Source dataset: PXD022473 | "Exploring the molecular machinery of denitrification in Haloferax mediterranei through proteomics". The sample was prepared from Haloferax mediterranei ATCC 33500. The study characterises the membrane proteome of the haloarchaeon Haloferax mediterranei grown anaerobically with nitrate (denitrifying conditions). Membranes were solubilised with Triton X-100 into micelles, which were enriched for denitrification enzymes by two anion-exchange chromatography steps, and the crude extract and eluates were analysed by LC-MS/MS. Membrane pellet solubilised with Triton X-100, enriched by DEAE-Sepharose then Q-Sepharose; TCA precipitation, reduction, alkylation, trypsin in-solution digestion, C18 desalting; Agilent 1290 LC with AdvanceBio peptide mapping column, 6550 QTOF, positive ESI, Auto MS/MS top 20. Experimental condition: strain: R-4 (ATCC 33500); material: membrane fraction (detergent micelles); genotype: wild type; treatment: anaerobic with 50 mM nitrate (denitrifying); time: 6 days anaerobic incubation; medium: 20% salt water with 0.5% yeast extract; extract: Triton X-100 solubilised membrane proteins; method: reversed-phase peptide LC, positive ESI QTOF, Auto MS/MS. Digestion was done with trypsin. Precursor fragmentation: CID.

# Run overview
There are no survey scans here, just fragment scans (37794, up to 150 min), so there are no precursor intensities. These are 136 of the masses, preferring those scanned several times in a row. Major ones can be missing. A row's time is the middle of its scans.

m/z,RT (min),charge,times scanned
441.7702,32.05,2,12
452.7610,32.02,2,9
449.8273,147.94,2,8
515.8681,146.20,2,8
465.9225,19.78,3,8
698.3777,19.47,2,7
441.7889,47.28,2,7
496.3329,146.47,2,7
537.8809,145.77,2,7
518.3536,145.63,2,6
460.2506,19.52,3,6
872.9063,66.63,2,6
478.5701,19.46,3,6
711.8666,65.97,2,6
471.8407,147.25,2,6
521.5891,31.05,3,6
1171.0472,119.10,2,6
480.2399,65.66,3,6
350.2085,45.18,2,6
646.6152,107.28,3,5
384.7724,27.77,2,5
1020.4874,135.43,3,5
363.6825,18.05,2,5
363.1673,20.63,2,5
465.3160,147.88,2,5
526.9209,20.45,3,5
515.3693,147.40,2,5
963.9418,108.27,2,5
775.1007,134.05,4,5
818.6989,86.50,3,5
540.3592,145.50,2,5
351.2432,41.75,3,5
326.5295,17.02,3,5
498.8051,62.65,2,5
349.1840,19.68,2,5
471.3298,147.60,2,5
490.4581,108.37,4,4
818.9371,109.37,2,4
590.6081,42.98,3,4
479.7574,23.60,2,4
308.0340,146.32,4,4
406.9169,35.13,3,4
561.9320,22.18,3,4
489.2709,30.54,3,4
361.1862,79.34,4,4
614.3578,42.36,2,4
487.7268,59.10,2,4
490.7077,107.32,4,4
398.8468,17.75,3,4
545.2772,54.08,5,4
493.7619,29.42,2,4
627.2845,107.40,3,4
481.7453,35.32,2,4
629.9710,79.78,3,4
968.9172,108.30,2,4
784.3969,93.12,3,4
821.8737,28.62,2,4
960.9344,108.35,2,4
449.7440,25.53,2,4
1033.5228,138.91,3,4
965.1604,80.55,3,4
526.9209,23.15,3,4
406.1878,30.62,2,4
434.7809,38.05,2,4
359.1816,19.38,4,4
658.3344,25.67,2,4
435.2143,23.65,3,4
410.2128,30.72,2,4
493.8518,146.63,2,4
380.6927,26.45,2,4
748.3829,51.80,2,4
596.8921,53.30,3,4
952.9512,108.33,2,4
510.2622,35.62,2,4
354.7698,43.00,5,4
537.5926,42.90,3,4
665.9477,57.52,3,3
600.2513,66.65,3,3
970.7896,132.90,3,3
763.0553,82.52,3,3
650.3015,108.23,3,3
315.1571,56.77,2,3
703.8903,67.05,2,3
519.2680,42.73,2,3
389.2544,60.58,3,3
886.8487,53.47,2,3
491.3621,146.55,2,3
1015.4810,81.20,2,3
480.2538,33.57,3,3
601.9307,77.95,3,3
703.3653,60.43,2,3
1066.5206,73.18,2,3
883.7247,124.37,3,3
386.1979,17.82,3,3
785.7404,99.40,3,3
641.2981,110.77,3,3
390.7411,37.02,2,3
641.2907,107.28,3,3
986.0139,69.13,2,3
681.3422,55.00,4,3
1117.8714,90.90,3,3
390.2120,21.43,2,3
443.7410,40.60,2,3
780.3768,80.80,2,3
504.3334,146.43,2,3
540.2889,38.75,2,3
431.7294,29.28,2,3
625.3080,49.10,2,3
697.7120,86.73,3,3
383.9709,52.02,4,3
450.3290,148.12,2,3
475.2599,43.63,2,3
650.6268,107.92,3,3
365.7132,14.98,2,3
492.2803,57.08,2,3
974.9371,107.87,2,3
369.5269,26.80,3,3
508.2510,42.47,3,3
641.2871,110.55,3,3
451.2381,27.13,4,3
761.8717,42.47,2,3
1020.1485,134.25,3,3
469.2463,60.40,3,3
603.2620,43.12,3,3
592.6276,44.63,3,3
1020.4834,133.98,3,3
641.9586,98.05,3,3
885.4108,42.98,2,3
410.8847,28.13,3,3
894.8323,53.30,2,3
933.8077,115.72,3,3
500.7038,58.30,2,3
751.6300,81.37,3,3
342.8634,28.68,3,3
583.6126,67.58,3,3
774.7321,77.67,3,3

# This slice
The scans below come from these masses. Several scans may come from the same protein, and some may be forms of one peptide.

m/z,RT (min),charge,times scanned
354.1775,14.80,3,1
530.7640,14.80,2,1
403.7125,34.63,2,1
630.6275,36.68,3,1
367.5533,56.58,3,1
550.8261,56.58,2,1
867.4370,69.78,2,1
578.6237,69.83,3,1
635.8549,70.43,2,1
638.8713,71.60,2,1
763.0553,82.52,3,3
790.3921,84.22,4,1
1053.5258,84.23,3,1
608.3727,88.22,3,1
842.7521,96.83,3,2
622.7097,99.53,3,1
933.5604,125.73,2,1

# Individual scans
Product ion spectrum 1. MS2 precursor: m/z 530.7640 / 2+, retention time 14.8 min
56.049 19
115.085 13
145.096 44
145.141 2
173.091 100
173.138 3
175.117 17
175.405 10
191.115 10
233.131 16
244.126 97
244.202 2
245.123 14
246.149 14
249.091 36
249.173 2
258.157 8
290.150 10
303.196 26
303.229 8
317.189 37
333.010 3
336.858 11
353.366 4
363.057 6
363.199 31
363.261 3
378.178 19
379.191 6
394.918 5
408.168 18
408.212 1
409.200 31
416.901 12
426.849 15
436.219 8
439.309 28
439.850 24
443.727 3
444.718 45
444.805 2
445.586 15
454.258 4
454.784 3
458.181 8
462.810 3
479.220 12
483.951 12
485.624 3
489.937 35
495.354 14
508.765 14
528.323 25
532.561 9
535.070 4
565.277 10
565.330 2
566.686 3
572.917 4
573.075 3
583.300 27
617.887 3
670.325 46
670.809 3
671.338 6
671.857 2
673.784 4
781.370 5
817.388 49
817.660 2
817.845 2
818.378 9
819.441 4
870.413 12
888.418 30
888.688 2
Labelled peaks: 175.117 = y1, 246.149 = y2, 317.189 = y3, 454.258 = y4, 583.300 = y5, 670.325 = y6, 817.388 = y7, 409.200 = y7^2+, 888.418 = y8, 444.718 = y8^2+, 173.091 = b2, 244.126 = b3, 565.277 = y5-H2O, 870.413 = y8-H2O, 145.096 = a2, 290.150 = AAF internal
Best candidate: TAAFSEHAAR
Probability correct: 0.99
Protein: Rubrerythrin family protein (HFX_1549, I3R4U6)

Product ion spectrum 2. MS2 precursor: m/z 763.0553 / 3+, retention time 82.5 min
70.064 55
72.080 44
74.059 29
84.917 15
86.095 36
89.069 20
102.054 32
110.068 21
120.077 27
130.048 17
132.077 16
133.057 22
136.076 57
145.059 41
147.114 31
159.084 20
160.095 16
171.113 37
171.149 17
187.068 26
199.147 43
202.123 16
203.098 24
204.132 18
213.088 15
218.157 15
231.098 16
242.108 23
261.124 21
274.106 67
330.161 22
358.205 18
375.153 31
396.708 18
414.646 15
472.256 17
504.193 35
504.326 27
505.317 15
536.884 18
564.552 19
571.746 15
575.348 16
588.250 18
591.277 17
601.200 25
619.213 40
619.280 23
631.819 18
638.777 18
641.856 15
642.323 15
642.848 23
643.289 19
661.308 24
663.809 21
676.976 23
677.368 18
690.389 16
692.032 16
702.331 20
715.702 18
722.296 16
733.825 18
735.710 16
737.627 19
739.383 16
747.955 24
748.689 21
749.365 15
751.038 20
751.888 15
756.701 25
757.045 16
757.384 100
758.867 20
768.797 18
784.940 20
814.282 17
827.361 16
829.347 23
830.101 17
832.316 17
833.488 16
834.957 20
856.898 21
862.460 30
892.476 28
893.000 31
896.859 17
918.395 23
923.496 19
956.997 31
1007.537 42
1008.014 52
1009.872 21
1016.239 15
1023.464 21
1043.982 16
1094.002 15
Labelled peaks: 147.114 = y1, 74.059 = y1^2+, 204.132 = y3^2+, 504.326 = y4, 575.348 = y5, 690.389 = y6, 862.460 = y8, 641.856 = y12^2+, 677.368 = y13^2+, 834.957 = y16^2+, 892.476 = y17^2+, 956.997 = y18^2+, 1007.537 = y19^2+, 145.059 = b2, 274.106 = b3, 375.153 = b4, 504.193 = b5, 619.213 = b6, 571.746 = b11^2+, 663.809 = b13^2+, 856.898 = b17^2+, 472.256 = y9-H2O^2+, 601.200 = b6-H2O, 619.280 = b12-H2O^2+, 757.045 = parent-H2O^3+, 757.384 = parent-NH3^3+, 70.064 = imm. P, 72.080 = imm. V, 86.095 = imm. L/I, 102.054 = imm. E, 110.068 = imm. H, 120.077 = imm. F
Best candidate: SGETEDTTIAHLAVATDAPFIK
Probability correct: 0.99
Protein: Enolase (eno, I3R8A0)

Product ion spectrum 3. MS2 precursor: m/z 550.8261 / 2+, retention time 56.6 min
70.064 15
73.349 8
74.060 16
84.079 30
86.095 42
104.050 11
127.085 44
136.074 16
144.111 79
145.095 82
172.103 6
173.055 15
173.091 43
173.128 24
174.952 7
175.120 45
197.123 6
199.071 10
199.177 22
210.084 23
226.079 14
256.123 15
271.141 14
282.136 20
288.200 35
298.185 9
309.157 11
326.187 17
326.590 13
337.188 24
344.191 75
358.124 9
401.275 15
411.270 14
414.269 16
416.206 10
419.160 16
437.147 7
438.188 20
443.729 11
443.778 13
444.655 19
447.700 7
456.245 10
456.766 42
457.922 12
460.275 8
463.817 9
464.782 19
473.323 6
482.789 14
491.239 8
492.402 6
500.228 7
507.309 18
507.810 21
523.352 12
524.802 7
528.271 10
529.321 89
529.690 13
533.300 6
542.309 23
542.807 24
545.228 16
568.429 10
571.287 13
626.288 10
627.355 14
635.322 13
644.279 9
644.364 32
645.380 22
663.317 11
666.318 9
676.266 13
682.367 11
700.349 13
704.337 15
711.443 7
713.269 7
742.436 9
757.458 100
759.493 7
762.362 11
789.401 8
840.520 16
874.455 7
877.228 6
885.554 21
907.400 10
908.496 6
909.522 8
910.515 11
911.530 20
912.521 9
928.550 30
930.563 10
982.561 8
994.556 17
Labelled peaks: 175.120 = y1, 288.200 = y2, 644.364 = y5, 757.458 = y6, 928.550 = y7, 464.782 = y7^2+, 173.091 = b2, 344.191 = b3, 700.349 = b6, 627.355 = y5-NH3, 911.530 = y7-NH3, 982.561 = y8-NH3, 326.187 = b3-H2O, 74.060 = a1, 145.095 = a2, 542.309 = parent-NH3^2+, 86.095 = imm. L/I, 542.807 = parent-NH3^2+ isotope
Best candidate: TAK(carb)LNELIR
Probability correct: 0.90
Protein: Enolase (eno, I3R8A0)

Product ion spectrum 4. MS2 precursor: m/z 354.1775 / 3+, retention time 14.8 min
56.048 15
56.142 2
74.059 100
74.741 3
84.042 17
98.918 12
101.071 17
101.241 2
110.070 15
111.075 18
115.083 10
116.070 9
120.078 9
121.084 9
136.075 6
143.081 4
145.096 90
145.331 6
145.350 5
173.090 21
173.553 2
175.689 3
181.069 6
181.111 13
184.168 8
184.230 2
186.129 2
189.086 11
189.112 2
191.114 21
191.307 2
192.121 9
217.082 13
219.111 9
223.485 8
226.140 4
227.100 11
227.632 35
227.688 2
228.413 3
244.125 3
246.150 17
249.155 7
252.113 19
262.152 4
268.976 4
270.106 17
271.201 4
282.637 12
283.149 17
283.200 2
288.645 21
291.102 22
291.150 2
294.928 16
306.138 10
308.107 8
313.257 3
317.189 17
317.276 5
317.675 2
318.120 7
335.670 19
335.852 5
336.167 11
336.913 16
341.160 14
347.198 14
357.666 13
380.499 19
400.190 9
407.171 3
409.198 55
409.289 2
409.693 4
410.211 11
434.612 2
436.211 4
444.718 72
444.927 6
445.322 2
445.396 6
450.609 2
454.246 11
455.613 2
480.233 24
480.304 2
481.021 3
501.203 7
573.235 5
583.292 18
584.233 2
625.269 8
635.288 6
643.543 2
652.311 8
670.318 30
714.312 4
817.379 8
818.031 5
The same neutral mass as scan 1, at another charge and at about the same time. The peaks in common include that scan's y2, y3, y4, y5, y6, y7, y7^2+ and y8^2+.
Labelled peaks: 246.150 = y2, 317.189 = y3, 454.246 = y4, 227.632 = y4^2+, 583.292 = y5, 670.318 = y6, 335.670 = y6^2+, 817.379 = y7, 409.198 = y7^2+, 444.718 = y8^2+, 480.233 = y9^2+, 173.090 = b2, 244.125 = b3, 219.111 = y4-NH3^2+, 652.311 = y6-H2O, 400.190 = y7-H2O^2+, 74.059 = a1, 145.096 = a2, 143.081 = AA internal, 189.086 = SE-CO internal, 217.082 = SE internal, 501.203 = FSEH internal, 110.070 = imm. H, 120.078 = imm. F
Best candidate: TAAFSEHAAR
Probability correct: 0.99
Protein: Rubrerythrin family protein (HFX_1549, I3R4U6)

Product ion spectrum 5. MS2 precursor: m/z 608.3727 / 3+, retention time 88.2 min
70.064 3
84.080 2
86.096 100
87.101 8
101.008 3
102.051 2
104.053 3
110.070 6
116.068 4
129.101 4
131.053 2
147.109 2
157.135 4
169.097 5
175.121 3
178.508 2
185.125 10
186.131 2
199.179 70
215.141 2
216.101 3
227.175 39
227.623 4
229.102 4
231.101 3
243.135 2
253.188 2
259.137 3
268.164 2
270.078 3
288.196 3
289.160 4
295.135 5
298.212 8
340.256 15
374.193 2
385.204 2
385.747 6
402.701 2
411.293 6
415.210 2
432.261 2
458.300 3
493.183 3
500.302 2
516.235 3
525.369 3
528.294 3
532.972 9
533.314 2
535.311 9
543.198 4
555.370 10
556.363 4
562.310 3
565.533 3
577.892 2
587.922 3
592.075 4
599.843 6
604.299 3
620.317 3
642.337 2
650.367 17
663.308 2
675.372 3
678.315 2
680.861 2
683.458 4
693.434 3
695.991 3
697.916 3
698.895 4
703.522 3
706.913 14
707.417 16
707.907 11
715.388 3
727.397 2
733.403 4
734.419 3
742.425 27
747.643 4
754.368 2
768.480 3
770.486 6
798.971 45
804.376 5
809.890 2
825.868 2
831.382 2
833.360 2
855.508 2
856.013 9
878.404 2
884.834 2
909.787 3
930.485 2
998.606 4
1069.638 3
Labelled peaks: 175.121 = y1, 458.300 = y4, 555.370 = y5, 683.458 = y6, 770.486 = y7, 385.747 = y7^2+, 998.606 = y9, 1069.638 = y10, 599.843 = y11^2+, 650.367 = y12^2+, 706.913 = y13^2+, 742.425 = y14^2+, 798.971 = y15^2+, 855.508 = y16^2+, 227.175 = b2, 340.256 = b3, 411.293 = b4, 697.916 = y13-H2O^2+, 199.179 = a2, 169.097 = PA internal, 215.141 = LT internal, 268.164 = PAV internal, 298.212 = LLA internal, 70.064 = imm. P, 84.080 = imm. K-NH3, 86.096 = imm. L/I, 707.417 = y13^2+ isotope
Best candidate: LLLALTEADLSKPAVLR
Probability correct: 0.99
Protein: Rubrerythrin family protein (HFX_1549, I3R4U6)

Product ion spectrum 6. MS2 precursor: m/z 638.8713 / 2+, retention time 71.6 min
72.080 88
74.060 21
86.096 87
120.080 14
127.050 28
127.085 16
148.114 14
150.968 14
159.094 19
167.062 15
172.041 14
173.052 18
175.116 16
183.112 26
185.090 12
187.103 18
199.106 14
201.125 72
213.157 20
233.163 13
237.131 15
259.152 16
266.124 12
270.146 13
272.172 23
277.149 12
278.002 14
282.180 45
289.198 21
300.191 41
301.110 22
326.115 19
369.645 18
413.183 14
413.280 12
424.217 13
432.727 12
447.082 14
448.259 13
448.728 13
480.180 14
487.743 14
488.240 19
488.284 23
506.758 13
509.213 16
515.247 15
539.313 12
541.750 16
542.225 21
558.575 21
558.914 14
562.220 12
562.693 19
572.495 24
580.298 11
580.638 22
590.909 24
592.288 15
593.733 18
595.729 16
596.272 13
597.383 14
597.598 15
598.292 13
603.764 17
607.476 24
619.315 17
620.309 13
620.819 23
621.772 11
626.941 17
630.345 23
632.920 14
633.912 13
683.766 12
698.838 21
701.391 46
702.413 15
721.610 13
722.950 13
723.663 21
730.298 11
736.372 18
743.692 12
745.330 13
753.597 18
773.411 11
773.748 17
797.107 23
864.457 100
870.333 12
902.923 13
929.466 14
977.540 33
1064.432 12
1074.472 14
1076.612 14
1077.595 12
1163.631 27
Labelled peaks: 175.116 = y1, 488.284 = y4, 701.391 = y6, 864.457 = y7, 432.727 = y7^2+, 977.540 = y8, 1076.612 = y9, 1163.631 = y10, 201.125 = b2, 300.191 = b3, 413.280 = b4, 424.217 = y7-NH3^2+, 183.112 = b2-H2O, 282.180 = b3-H2O, 630.345 = parent-NH3^2+, 72.080 = imm. V, 86.096 = imm. L/I
Best candidate: ISVLYNVEAIR
Probability correct: 0.99
Protein: ABC transporter permease (dppB, I3R271)

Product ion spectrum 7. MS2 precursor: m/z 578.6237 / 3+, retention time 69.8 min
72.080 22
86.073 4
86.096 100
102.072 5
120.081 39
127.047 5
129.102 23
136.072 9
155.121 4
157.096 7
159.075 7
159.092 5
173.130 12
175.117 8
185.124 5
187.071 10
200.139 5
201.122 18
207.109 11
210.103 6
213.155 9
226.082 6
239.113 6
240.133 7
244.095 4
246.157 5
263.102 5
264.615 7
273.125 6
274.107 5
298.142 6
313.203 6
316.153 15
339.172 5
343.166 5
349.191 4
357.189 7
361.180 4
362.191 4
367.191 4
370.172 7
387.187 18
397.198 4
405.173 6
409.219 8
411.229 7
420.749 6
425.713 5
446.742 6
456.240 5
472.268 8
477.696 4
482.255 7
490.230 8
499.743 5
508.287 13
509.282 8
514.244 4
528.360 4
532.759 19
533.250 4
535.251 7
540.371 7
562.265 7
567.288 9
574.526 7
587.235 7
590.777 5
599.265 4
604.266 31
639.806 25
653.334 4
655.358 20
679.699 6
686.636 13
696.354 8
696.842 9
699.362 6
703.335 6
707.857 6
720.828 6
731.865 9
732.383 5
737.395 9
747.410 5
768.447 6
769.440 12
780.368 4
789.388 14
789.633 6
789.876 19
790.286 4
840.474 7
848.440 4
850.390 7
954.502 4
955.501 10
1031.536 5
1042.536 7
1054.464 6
Labelled peaks: 175.117 = y1, 361.180 = y3, 490.230 = y4, 604.266 = y5, 703.335 = y6, 850.390 = y7, 425.713 = y7^2+, 239.113 = b2, 567.288 = b5, 737.395 = b7, 1031.536 = b9, 780.368 = b14^2+, 343.166 = y3-H2O, 587.235 = y5-NH3, 72.080 = imm. V, 86.096 = imm. L/I, 120.081 = imm. F
Best candidate: THTQVIGFFVNEADR
Probability correct: 0.95
Protein: Rubrerythrin family protein (HFX_1549, I3R4U6)
Likely interfering peptide: LSDALFVYAR (2+, m/z 577.82): 201.122 = b2, 246.157 = y2, 387.187 = b4, 409.219 = y3, 508.287 = y4, 655.358 = y5, 954.502 = y8

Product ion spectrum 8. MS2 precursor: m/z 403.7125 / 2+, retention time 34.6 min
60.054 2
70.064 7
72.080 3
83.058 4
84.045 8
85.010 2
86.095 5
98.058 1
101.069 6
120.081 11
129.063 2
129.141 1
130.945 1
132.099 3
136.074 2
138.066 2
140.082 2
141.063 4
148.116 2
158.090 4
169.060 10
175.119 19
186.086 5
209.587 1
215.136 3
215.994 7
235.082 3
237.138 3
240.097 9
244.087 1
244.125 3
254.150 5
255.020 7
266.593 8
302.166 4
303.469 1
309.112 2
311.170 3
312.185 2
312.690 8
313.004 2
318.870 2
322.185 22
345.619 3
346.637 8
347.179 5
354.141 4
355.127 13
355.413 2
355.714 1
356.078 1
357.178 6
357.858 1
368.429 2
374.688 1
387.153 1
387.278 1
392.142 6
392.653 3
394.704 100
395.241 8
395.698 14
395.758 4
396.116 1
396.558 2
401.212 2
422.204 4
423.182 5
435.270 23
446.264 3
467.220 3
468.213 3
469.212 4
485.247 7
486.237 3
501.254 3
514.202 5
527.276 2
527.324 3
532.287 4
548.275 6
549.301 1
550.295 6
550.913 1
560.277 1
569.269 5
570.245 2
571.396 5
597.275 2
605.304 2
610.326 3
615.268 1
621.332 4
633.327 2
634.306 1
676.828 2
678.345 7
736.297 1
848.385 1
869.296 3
Labelled peaks: 175.119 = y1, 322.185 = y2, 435.270 = y3, 550.295 = y4, 621.332 = y5, 311.170 = y5^2+, 678.345 = y6, 186.086 = b2, 532.287 = y4-H2O, 302.166 = y5-H2O^2+, 169.060 = b2-NH3, 240.097 = b3-NH3, 354.141 = b4-H2O, 355.127 = b4-NH3, 467.220 = b5-H2O, 468.213 = b5-NH3, 615.268 = b6-NH3, 101.069 = a1, 158.090 = a2, 394.704 = parent-H2O^2+, 84.045 = imm. Q-NH3, 86.095 = imm. L/I, 120.081 = imm. F
Best candidate: QGADLFR
Probability correct: 0.99
Protein: Rubrerythrin family protein (HFX_1549, I3R4U6)

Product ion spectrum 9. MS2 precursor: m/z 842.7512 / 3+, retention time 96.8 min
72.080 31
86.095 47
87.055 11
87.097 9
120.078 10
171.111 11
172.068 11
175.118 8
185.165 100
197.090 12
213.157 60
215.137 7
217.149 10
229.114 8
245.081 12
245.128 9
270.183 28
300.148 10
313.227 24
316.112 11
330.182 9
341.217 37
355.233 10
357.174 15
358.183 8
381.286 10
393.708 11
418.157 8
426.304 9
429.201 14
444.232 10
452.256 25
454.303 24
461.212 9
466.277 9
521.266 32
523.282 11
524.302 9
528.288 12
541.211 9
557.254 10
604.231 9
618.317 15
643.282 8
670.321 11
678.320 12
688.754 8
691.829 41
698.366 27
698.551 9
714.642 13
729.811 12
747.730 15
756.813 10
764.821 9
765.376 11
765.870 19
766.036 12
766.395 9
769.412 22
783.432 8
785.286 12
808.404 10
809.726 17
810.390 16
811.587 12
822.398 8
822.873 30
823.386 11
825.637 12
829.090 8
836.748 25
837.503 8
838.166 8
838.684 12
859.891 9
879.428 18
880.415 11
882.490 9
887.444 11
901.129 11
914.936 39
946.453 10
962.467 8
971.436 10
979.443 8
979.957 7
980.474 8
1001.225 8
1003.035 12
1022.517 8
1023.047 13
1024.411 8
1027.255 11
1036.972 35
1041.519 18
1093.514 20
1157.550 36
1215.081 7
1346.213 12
Labelled peaks: 175.118 = y1, 330.182 = y5^2+, 887.444 = y7, 444.232 = y7^2+, 1041.519 = y9, 521.266 = y9^2+, 691.829 = y12^2+, 765.376 = y13^2+, 822.873 = y14^2+, 879.428 = y15^2+, 914.936 = y16^2+, 979.443 = y17^2+, 1036.972 = y18^2+, 1093.514 = y19^2+, 1157.550 = y21^2+, 809.726 = y22^3+, 213.157 = b2, 270.183 = b3, 341.217 = b4, 454.303 = b5, 698.366 = b7, 769.412 = b8, 882.490 = b9, 185.165 = a2, 426.304 = a5, 836.748 = parent-H2O^3+, 171.111 = LG internal, 245.128 = FP internal, 316.112 = DEA internal, 355.233 = LGAL internal, 357.174 = GALD internal, 72.080 = imm. V, 86.095 = imm. L/I, 120.078 = imm. F, 87.097 = imm. L/I isotope
Best candidate: VLGALDEAIDFPDEPGPMHAYLR
Probability correct: 0.99
Protein: Rubrerythrin family protein (HFX_1549, I3R4U6)

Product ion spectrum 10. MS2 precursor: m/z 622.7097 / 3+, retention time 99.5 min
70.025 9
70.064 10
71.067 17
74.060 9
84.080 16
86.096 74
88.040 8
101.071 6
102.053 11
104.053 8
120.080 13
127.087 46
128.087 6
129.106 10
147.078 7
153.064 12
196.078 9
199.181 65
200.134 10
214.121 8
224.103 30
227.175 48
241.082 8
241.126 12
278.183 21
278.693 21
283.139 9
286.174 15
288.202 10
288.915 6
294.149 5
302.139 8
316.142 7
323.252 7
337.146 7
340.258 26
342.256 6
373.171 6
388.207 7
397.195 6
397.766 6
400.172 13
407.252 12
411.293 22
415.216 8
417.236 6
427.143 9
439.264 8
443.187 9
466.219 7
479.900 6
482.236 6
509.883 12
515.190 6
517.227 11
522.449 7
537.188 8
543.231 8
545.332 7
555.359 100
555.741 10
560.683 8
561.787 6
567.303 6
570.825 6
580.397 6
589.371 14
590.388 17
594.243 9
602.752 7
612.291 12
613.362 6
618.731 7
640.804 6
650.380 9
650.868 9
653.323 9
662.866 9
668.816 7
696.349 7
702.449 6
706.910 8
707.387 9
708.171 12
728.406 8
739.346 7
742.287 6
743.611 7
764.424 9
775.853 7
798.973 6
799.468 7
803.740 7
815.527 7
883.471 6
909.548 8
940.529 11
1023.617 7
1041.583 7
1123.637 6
Labelled peaks: 288.202 = y2, 555.359 = y5, 278.183 = y5^2+, 407.252 = y7^2+, 728.406 = y13^2+, 227.175 = b2, 340.258 = b3, 411.293 = b4, 940.529 = b9, 909.548 = y8-NH3, 662.866 = y12-H2O^2+, 199.181 = a2, 286.174 = ALT internal, 415.216 = ALTE internal, 439.264 = K(carb)PAV internal, 70.064 = imm. P, 74.060 = imm. T, 86.096 = imm. L/I, 88.040 = imm. D, 102.053 = imm. E
Best candidate: LLLALTEADLSK(carb)PAVLR
Probability correct: 0.40
Competing matches: something else, probability 0.60
Protein: Rubrerythrin family protein (HFX_1549, I3R4U6), if the peptide is right

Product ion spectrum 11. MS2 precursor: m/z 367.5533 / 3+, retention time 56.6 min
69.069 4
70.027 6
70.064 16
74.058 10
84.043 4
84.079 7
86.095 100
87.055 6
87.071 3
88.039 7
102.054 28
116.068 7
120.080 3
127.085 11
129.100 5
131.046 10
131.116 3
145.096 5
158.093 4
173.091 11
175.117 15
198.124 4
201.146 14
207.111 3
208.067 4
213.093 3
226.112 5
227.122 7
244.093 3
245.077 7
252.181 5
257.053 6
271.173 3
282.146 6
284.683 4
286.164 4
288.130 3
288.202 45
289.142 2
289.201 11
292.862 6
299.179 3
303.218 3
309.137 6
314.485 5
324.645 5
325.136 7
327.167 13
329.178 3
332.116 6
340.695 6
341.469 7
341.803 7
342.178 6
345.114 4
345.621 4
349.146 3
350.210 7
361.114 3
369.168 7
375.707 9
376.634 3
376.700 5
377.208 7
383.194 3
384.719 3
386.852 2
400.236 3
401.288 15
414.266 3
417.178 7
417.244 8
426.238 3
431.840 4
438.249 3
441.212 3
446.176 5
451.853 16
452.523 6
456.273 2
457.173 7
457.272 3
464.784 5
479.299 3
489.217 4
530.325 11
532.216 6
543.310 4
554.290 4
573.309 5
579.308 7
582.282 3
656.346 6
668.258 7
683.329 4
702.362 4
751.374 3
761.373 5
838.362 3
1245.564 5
The same neutral mass as scan 3, at another charge and at about the same time. Shared peaks include that scan's b2, y1, y2 and y7^2+.
Labelled peaks: 175.117 = y1, 288.202 = y2, 401.288 = y3, 201.146 = y3^2+, 530.325 = y4, 464.784 = y7^2+, 173.091 = b2, 457.272 = b4, 286.164 = b5^2+, 158.093 = y1-NH3, 271.173 = y2-NH3, 456.273 = y7-NH3^2+, 327.167 = b3-NH3, 554.290 = b5-NH3, 683.329 = b6-NH3, 342.178 = b6-NH3^2+, 145.096 = a2, 84.043 = imm. E-H2O, 86.095 = imm. L/I, 87.055 = imm. N, 102.054 = imm. E
Best candidate: TAK(carb)LNELIR
Probability correct: 0.85
Competing matches: something else, probability 0.15
Protein: Enolase (eno, I3R8A0)

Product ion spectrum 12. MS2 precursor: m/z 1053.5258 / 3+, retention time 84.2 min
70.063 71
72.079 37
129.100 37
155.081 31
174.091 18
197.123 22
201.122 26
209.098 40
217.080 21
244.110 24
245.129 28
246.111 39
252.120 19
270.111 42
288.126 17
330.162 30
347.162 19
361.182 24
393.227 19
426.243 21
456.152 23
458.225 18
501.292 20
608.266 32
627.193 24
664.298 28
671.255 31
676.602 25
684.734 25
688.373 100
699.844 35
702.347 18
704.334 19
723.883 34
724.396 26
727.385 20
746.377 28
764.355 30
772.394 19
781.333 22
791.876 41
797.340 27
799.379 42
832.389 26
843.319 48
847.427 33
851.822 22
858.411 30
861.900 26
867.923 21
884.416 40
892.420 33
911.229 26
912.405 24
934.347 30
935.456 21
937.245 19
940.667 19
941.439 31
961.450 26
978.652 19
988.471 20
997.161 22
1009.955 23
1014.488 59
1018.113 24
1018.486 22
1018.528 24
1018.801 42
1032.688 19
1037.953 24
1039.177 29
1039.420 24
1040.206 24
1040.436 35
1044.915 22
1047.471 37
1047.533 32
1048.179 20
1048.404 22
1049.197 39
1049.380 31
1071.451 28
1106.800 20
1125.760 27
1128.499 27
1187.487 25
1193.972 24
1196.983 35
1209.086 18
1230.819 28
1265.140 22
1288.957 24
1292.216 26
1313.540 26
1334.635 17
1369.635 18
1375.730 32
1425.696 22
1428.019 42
Labelled peaks: 361.182 = y3, 245.129 = y4^2+, 746.377 = y7, 847.427 = y8, 1018.528 = y9, 1375.730 = y12, 688.373 = y12^2+, 723.883 = y13^2+, 1425.696 = b14, 799.379 = b16^2+, 892.420 = b18^2+, 1014.488 = b20^2+, 772.394 = y14-H2O^2+, 704.334 = b14-H2O^2+, 246.111 = a3, 1047.533 = parent-H2O^3+, 393.227 = AHLA internal, 70.063 = imm. P, 72.079 = imm. V
Best candidate: SGETEDTTIAHLAVATDAPFIK(carb)TGTVQGER
Probability correct: 0.40
Competing matches: something else, probability 0.60
Protein: Enolase (eno, I3R8A0), if the peptide is right

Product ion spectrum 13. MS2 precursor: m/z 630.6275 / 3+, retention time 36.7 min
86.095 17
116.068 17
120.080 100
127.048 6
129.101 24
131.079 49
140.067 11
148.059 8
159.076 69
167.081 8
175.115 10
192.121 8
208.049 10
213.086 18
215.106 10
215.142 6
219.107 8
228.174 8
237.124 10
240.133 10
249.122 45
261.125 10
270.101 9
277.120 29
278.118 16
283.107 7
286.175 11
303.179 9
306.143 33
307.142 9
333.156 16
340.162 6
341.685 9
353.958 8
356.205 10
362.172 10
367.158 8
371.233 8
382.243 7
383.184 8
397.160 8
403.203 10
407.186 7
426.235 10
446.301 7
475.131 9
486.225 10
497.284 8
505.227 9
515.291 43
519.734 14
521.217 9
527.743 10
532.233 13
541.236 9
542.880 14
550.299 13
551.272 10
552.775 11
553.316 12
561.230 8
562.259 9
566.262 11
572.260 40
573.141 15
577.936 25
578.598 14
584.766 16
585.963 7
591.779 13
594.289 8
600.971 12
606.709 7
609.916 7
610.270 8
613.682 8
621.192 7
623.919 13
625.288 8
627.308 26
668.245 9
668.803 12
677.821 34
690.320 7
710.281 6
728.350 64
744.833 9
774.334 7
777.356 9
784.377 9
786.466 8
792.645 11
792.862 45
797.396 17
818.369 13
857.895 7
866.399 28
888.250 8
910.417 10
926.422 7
Labelled peaks: 303.179 = y2, 553.316 = y4, 341.685 = y5^2+, 797.396 = y6, 926.422 = y7, 527.743 = y8^2+, 591.779 = y9^2+, 627.308 = y10^2+, 677.821 = y11^2+, 728.350 = y12^2+, 792.862 = y13^2+, 866.399 = y14^2+, 577.936 = y14^3+, 159.076 = b2, 306.143 = b3, 668.803 = y11-H2O^2+, 857.895 = y14-NH3^2+, 690.320 = b7-H2O, 818.369 = b8-H2O, 131.079 = a2, 86.095 = imm. L/I, 120.080 = imm. F
Best candidate: SAFETTAQQEDEHLQR
Probability correct: 0.99
Protein: Rubrerythrin family protein (HFX_1549, I3R4U6)

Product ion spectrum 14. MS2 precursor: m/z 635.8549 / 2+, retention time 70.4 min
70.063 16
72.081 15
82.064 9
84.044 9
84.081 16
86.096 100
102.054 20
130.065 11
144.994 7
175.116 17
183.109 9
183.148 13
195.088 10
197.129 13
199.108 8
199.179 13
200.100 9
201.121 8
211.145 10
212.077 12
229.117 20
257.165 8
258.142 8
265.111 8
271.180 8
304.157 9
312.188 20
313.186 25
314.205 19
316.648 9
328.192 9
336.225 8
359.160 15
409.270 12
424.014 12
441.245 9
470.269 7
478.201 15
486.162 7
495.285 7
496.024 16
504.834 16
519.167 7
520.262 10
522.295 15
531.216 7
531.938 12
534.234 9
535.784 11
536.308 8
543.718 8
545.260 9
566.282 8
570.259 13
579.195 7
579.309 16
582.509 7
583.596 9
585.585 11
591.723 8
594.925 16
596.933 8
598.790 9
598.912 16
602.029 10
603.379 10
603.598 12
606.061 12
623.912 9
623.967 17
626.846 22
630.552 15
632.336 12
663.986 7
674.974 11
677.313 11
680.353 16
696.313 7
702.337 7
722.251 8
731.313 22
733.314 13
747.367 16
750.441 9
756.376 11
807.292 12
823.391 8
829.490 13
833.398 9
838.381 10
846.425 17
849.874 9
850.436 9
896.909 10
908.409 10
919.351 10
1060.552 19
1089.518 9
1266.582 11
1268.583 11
Labelled peaks: 175.116 = y1, 632.336 = y6, 747.367 = y7, 846.425 = y8, 1060.552 = y10, 579.309 = y11^2+, 211.145 = b2, 312.188 = b3, 183.148 = a2, 626.846 = parent-H2O^2+, 314.205 = TLV internal, 70.063 = imm. P, 72.081 = imm. V, 86.096 = imm. L/I
Best candidate: LPTLVDDAISAR
Probability correct: 0.99
Protein: CopG family transcriptional regulator (HFX_0562, I3R228)

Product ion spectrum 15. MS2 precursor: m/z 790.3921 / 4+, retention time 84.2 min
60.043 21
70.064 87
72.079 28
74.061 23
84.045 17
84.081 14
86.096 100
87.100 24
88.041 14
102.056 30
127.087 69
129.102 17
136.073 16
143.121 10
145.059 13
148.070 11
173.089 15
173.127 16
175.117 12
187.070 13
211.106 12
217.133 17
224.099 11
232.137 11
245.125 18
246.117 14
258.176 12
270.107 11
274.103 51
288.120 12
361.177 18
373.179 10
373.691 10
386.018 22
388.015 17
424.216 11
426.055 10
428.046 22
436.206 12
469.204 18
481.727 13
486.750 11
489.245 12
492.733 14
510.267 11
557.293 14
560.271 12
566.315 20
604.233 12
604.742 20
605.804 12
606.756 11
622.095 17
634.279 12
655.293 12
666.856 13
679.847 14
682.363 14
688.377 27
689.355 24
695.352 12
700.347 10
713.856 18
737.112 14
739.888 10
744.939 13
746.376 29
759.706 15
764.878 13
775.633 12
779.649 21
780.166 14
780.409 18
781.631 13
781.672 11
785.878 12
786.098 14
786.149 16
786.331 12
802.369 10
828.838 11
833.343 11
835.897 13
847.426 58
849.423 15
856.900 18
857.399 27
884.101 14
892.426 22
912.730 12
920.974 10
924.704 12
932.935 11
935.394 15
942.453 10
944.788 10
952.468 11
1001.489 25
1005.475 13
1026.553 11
Labelled peaks: 175.117 = y1, 361.177 = y3, 489.245 = y4, 245.125 = y4^2+, 689.355 = y6, 746.376 = y7, 373.691 = y7^2+, 847.426 = y8, 424.216 = y8^2+, 566.315 = y10^2+, 688.377 = y12^2+, 145.059 = b2, 274.103 = b3, 856.900 = b17^2+, 892.426 = b18^2+, 952.468 = b28^3+, 1001.489 = y9-NH3, 557.293 = y10-H2O^2+, 679.847 = y12-NH3^2+, 1005.475 = b20-H2O^2+, 785.878 = parent-H2O^4+, 786.149 = parent-NH3^4+, 270.107 = GET-H2O internal, 288.120 = GET internal, 70.064 = imm. P, 72.079 = imm. V, 74.061 = imm. T, 84.045 = imm. E-H2O, 86.096 = imm. L/I, 102.056 = imm. E, 87.100 = imm. L/I isotope, 857.399 = b17^2+ isotope
Best candidate: SGETEDTTIAHLAVATDAPFIK(carb)TGTVQGER
Probability correct: 0.40
Competing matches: something else, probability 0.60
Protein: Enolase (eno, I3R8A0), if the peptide is right

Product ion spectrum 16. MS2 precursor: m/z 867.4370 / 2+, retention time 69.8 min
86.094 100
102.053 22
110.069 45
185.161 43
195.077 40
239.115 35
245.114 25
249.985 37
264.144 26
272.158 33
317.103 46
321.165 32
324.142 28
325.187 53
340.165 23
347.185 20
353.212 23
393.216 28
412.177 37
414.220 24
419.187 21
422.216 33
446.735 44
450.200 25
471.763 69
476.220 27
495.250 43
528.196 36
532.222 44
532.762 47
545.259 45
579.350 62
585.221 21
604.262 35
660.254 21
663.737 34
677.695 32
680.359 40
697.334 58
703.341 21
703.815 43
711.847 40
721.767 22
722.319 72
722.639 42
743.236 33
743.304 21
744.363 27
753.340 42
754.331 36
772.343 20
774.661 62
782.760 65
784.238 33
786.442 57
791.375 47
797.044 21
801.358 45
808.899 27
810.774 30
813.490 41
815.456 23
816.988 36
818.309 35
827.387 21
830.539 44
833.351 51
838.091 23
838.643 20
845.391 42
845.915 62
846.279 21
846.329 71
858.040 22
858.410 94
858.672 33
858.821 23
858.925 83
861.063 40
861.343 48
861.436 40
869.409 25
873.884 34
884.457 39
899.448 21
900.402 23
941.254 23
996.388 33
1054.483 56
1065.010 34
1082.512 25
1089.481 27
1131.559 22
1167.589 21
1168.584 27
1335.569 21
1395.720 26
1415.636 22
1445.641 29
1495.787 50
Same neutral mass as scan 7, in a different charge state and at about the same time. Recurring here: scan 7's b2, y5 and y6.
Labelled peaks: 604.262 = y5, 703.341 = y6, 1054.483 = y9, 1167.589 = y10, 239.115 = b2, 340.165 = b3, 680.359 = b6, 884.457 = b8, 858.925 = parent-NH3^2+, 86.094 = imm. L/I, 102.053 = imm. E, 110.069 = imm. H, 1168.584 = y10 isotope
Best candidate: THTQVIGFFVNEADR
Probability correct: 0.90
Protein: Rubrerythrin family protein (HFX_1549, I3R4U6)

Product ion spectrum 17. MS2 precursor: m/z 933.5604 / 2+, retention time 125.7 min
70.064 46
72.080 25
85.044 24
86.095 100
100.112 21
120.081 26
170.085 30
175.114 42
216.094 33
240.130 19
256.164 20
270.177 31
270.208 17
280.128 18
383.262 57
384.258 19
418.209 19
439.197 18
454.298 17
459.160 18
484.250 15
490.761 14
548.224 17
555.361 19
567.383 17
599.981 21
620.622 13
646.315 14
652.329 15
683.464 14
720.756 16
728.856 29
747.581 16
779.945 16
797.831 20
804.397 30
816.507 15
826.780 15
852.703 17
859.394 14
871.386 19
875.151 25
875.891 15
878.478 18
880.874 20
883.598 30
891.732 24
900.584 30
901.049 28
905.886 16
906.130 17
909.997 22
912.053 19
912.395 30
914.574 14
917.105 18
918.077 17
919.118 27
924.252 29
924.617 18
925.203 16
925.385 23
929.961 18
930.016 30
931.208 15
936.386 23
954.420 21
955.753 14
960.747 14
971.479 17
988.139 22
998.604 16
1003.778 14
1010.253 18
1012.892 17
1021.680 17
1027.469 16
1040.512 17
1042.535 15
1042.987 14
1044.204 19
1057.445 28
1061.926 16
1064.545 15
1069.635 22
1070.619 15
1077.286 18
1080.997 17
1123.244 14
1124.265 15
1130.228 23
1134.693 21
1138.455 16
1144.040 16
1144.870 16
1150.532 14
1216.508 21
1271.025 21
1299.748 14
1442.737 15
Compared with scan 5, this peptide measures about 43.01 Da heavier. The peaks in common include that scan's y5, y6, y9 and y10. Shifted by that mass: scan 5's b2 to 270.177, b3 to 383.262, b4 to 454.298.
Labelled peaks: 555.361 = y5, 683.464 = y6, 998.604 = y9, 1069.635 = y10, 1299.748 = y12, 270.177 = b2, 383.262 = b3, 454.298 = b4, 567.383 = b5, 70.064 = imm. P, 72.080 = imm. V, 86.095 = imm. L/I
Best candidate: (carb)-LLLALTEADLSKPAVLR
Probability correct: 0.70
Competing matches: something else, probability 0.30
Protein: Rubrerythrin family protein (HFX_1549, I3R4U6), if the peptide is right

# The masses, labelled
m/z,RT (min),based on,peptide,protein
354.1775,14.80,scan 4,TAAFSEHAAR,Rubrerythrin family protein (I3R4U6)
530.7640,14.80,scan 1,TAAFSEHAAR,Rubrerythrin family protein (I3R4U6)
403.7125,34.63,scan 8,QGADLFR,Rubrerythrin family protein (I3R4U6)
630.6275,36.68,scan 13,SAFETTAQQEDEHLQR,Rubrerythrin family protein (I3R4U6)
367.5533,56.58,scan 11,TAK(carb)LNELIR,eno
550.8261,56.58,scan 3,TAK(carb)LNELIR,eno
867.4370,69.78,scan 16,THTQVIGFFVNEADR,Rubrerythrin family protein (I3R4U6)
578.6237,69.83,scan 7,THTQVIGFFVNEADR,Rubrerythrin family protein (I3R4U6)
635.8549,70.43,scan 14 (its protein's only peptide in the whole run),LPTLVDDAISAR,CopG family transcriptional regulator (I3R228) (rests on one peptide)
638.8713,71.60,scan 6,ISVLYNVEAIR,dppB
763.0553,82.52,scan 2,SGETEDTTIAHLAVATDAPFIK,eno
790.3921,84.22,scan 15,SGETEDTTIAHLAVATDAPFIK(carb)TGTVQGER (only a guess),"eno, if the peptide is right"
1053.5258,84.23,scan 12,SGETEDTTIAHLAVATDAPFIK(carb)TGTVQGER (only a guess),"eno, if the peptide is right"
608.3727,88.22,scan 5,LLLALTEADLSKPAVLR,Rubrerythrin family protein (I3R4U6)
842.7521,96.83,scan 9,VLGALDEAIDFPDEPGPMHAYLR,Rubrerythrin family protein (I3R4U6)
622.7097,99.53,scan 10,LLLALTEADLSK(carb)PAVLR (only a guess),"Rubrerythrin family protein (I3R4U6), if the peptide is right"
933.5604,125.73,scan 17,(carb)-LLLALTEADLSKPAVLR (uncertain),"Rubrerythrin family protein (I3R4U6), if the peptide is right"

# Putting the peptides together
- Scans 1, 4, 5, 7, 8, 9, 13 and 16: 6 peptides of Rubrerythrin family protein (HFX_1549, I3R4U6). These scans cover residues 26-52, 69-107 and 130-151 of its 211 residues. Scans 10 and 17 may belong here too.
- Scans 2, 3 and 11: 2 peptides of Enolase (eno, I3R8A0). These scans cover residues 355-376 and 385-393 of its 399 residues. Scans 12 and 15 may belong here too.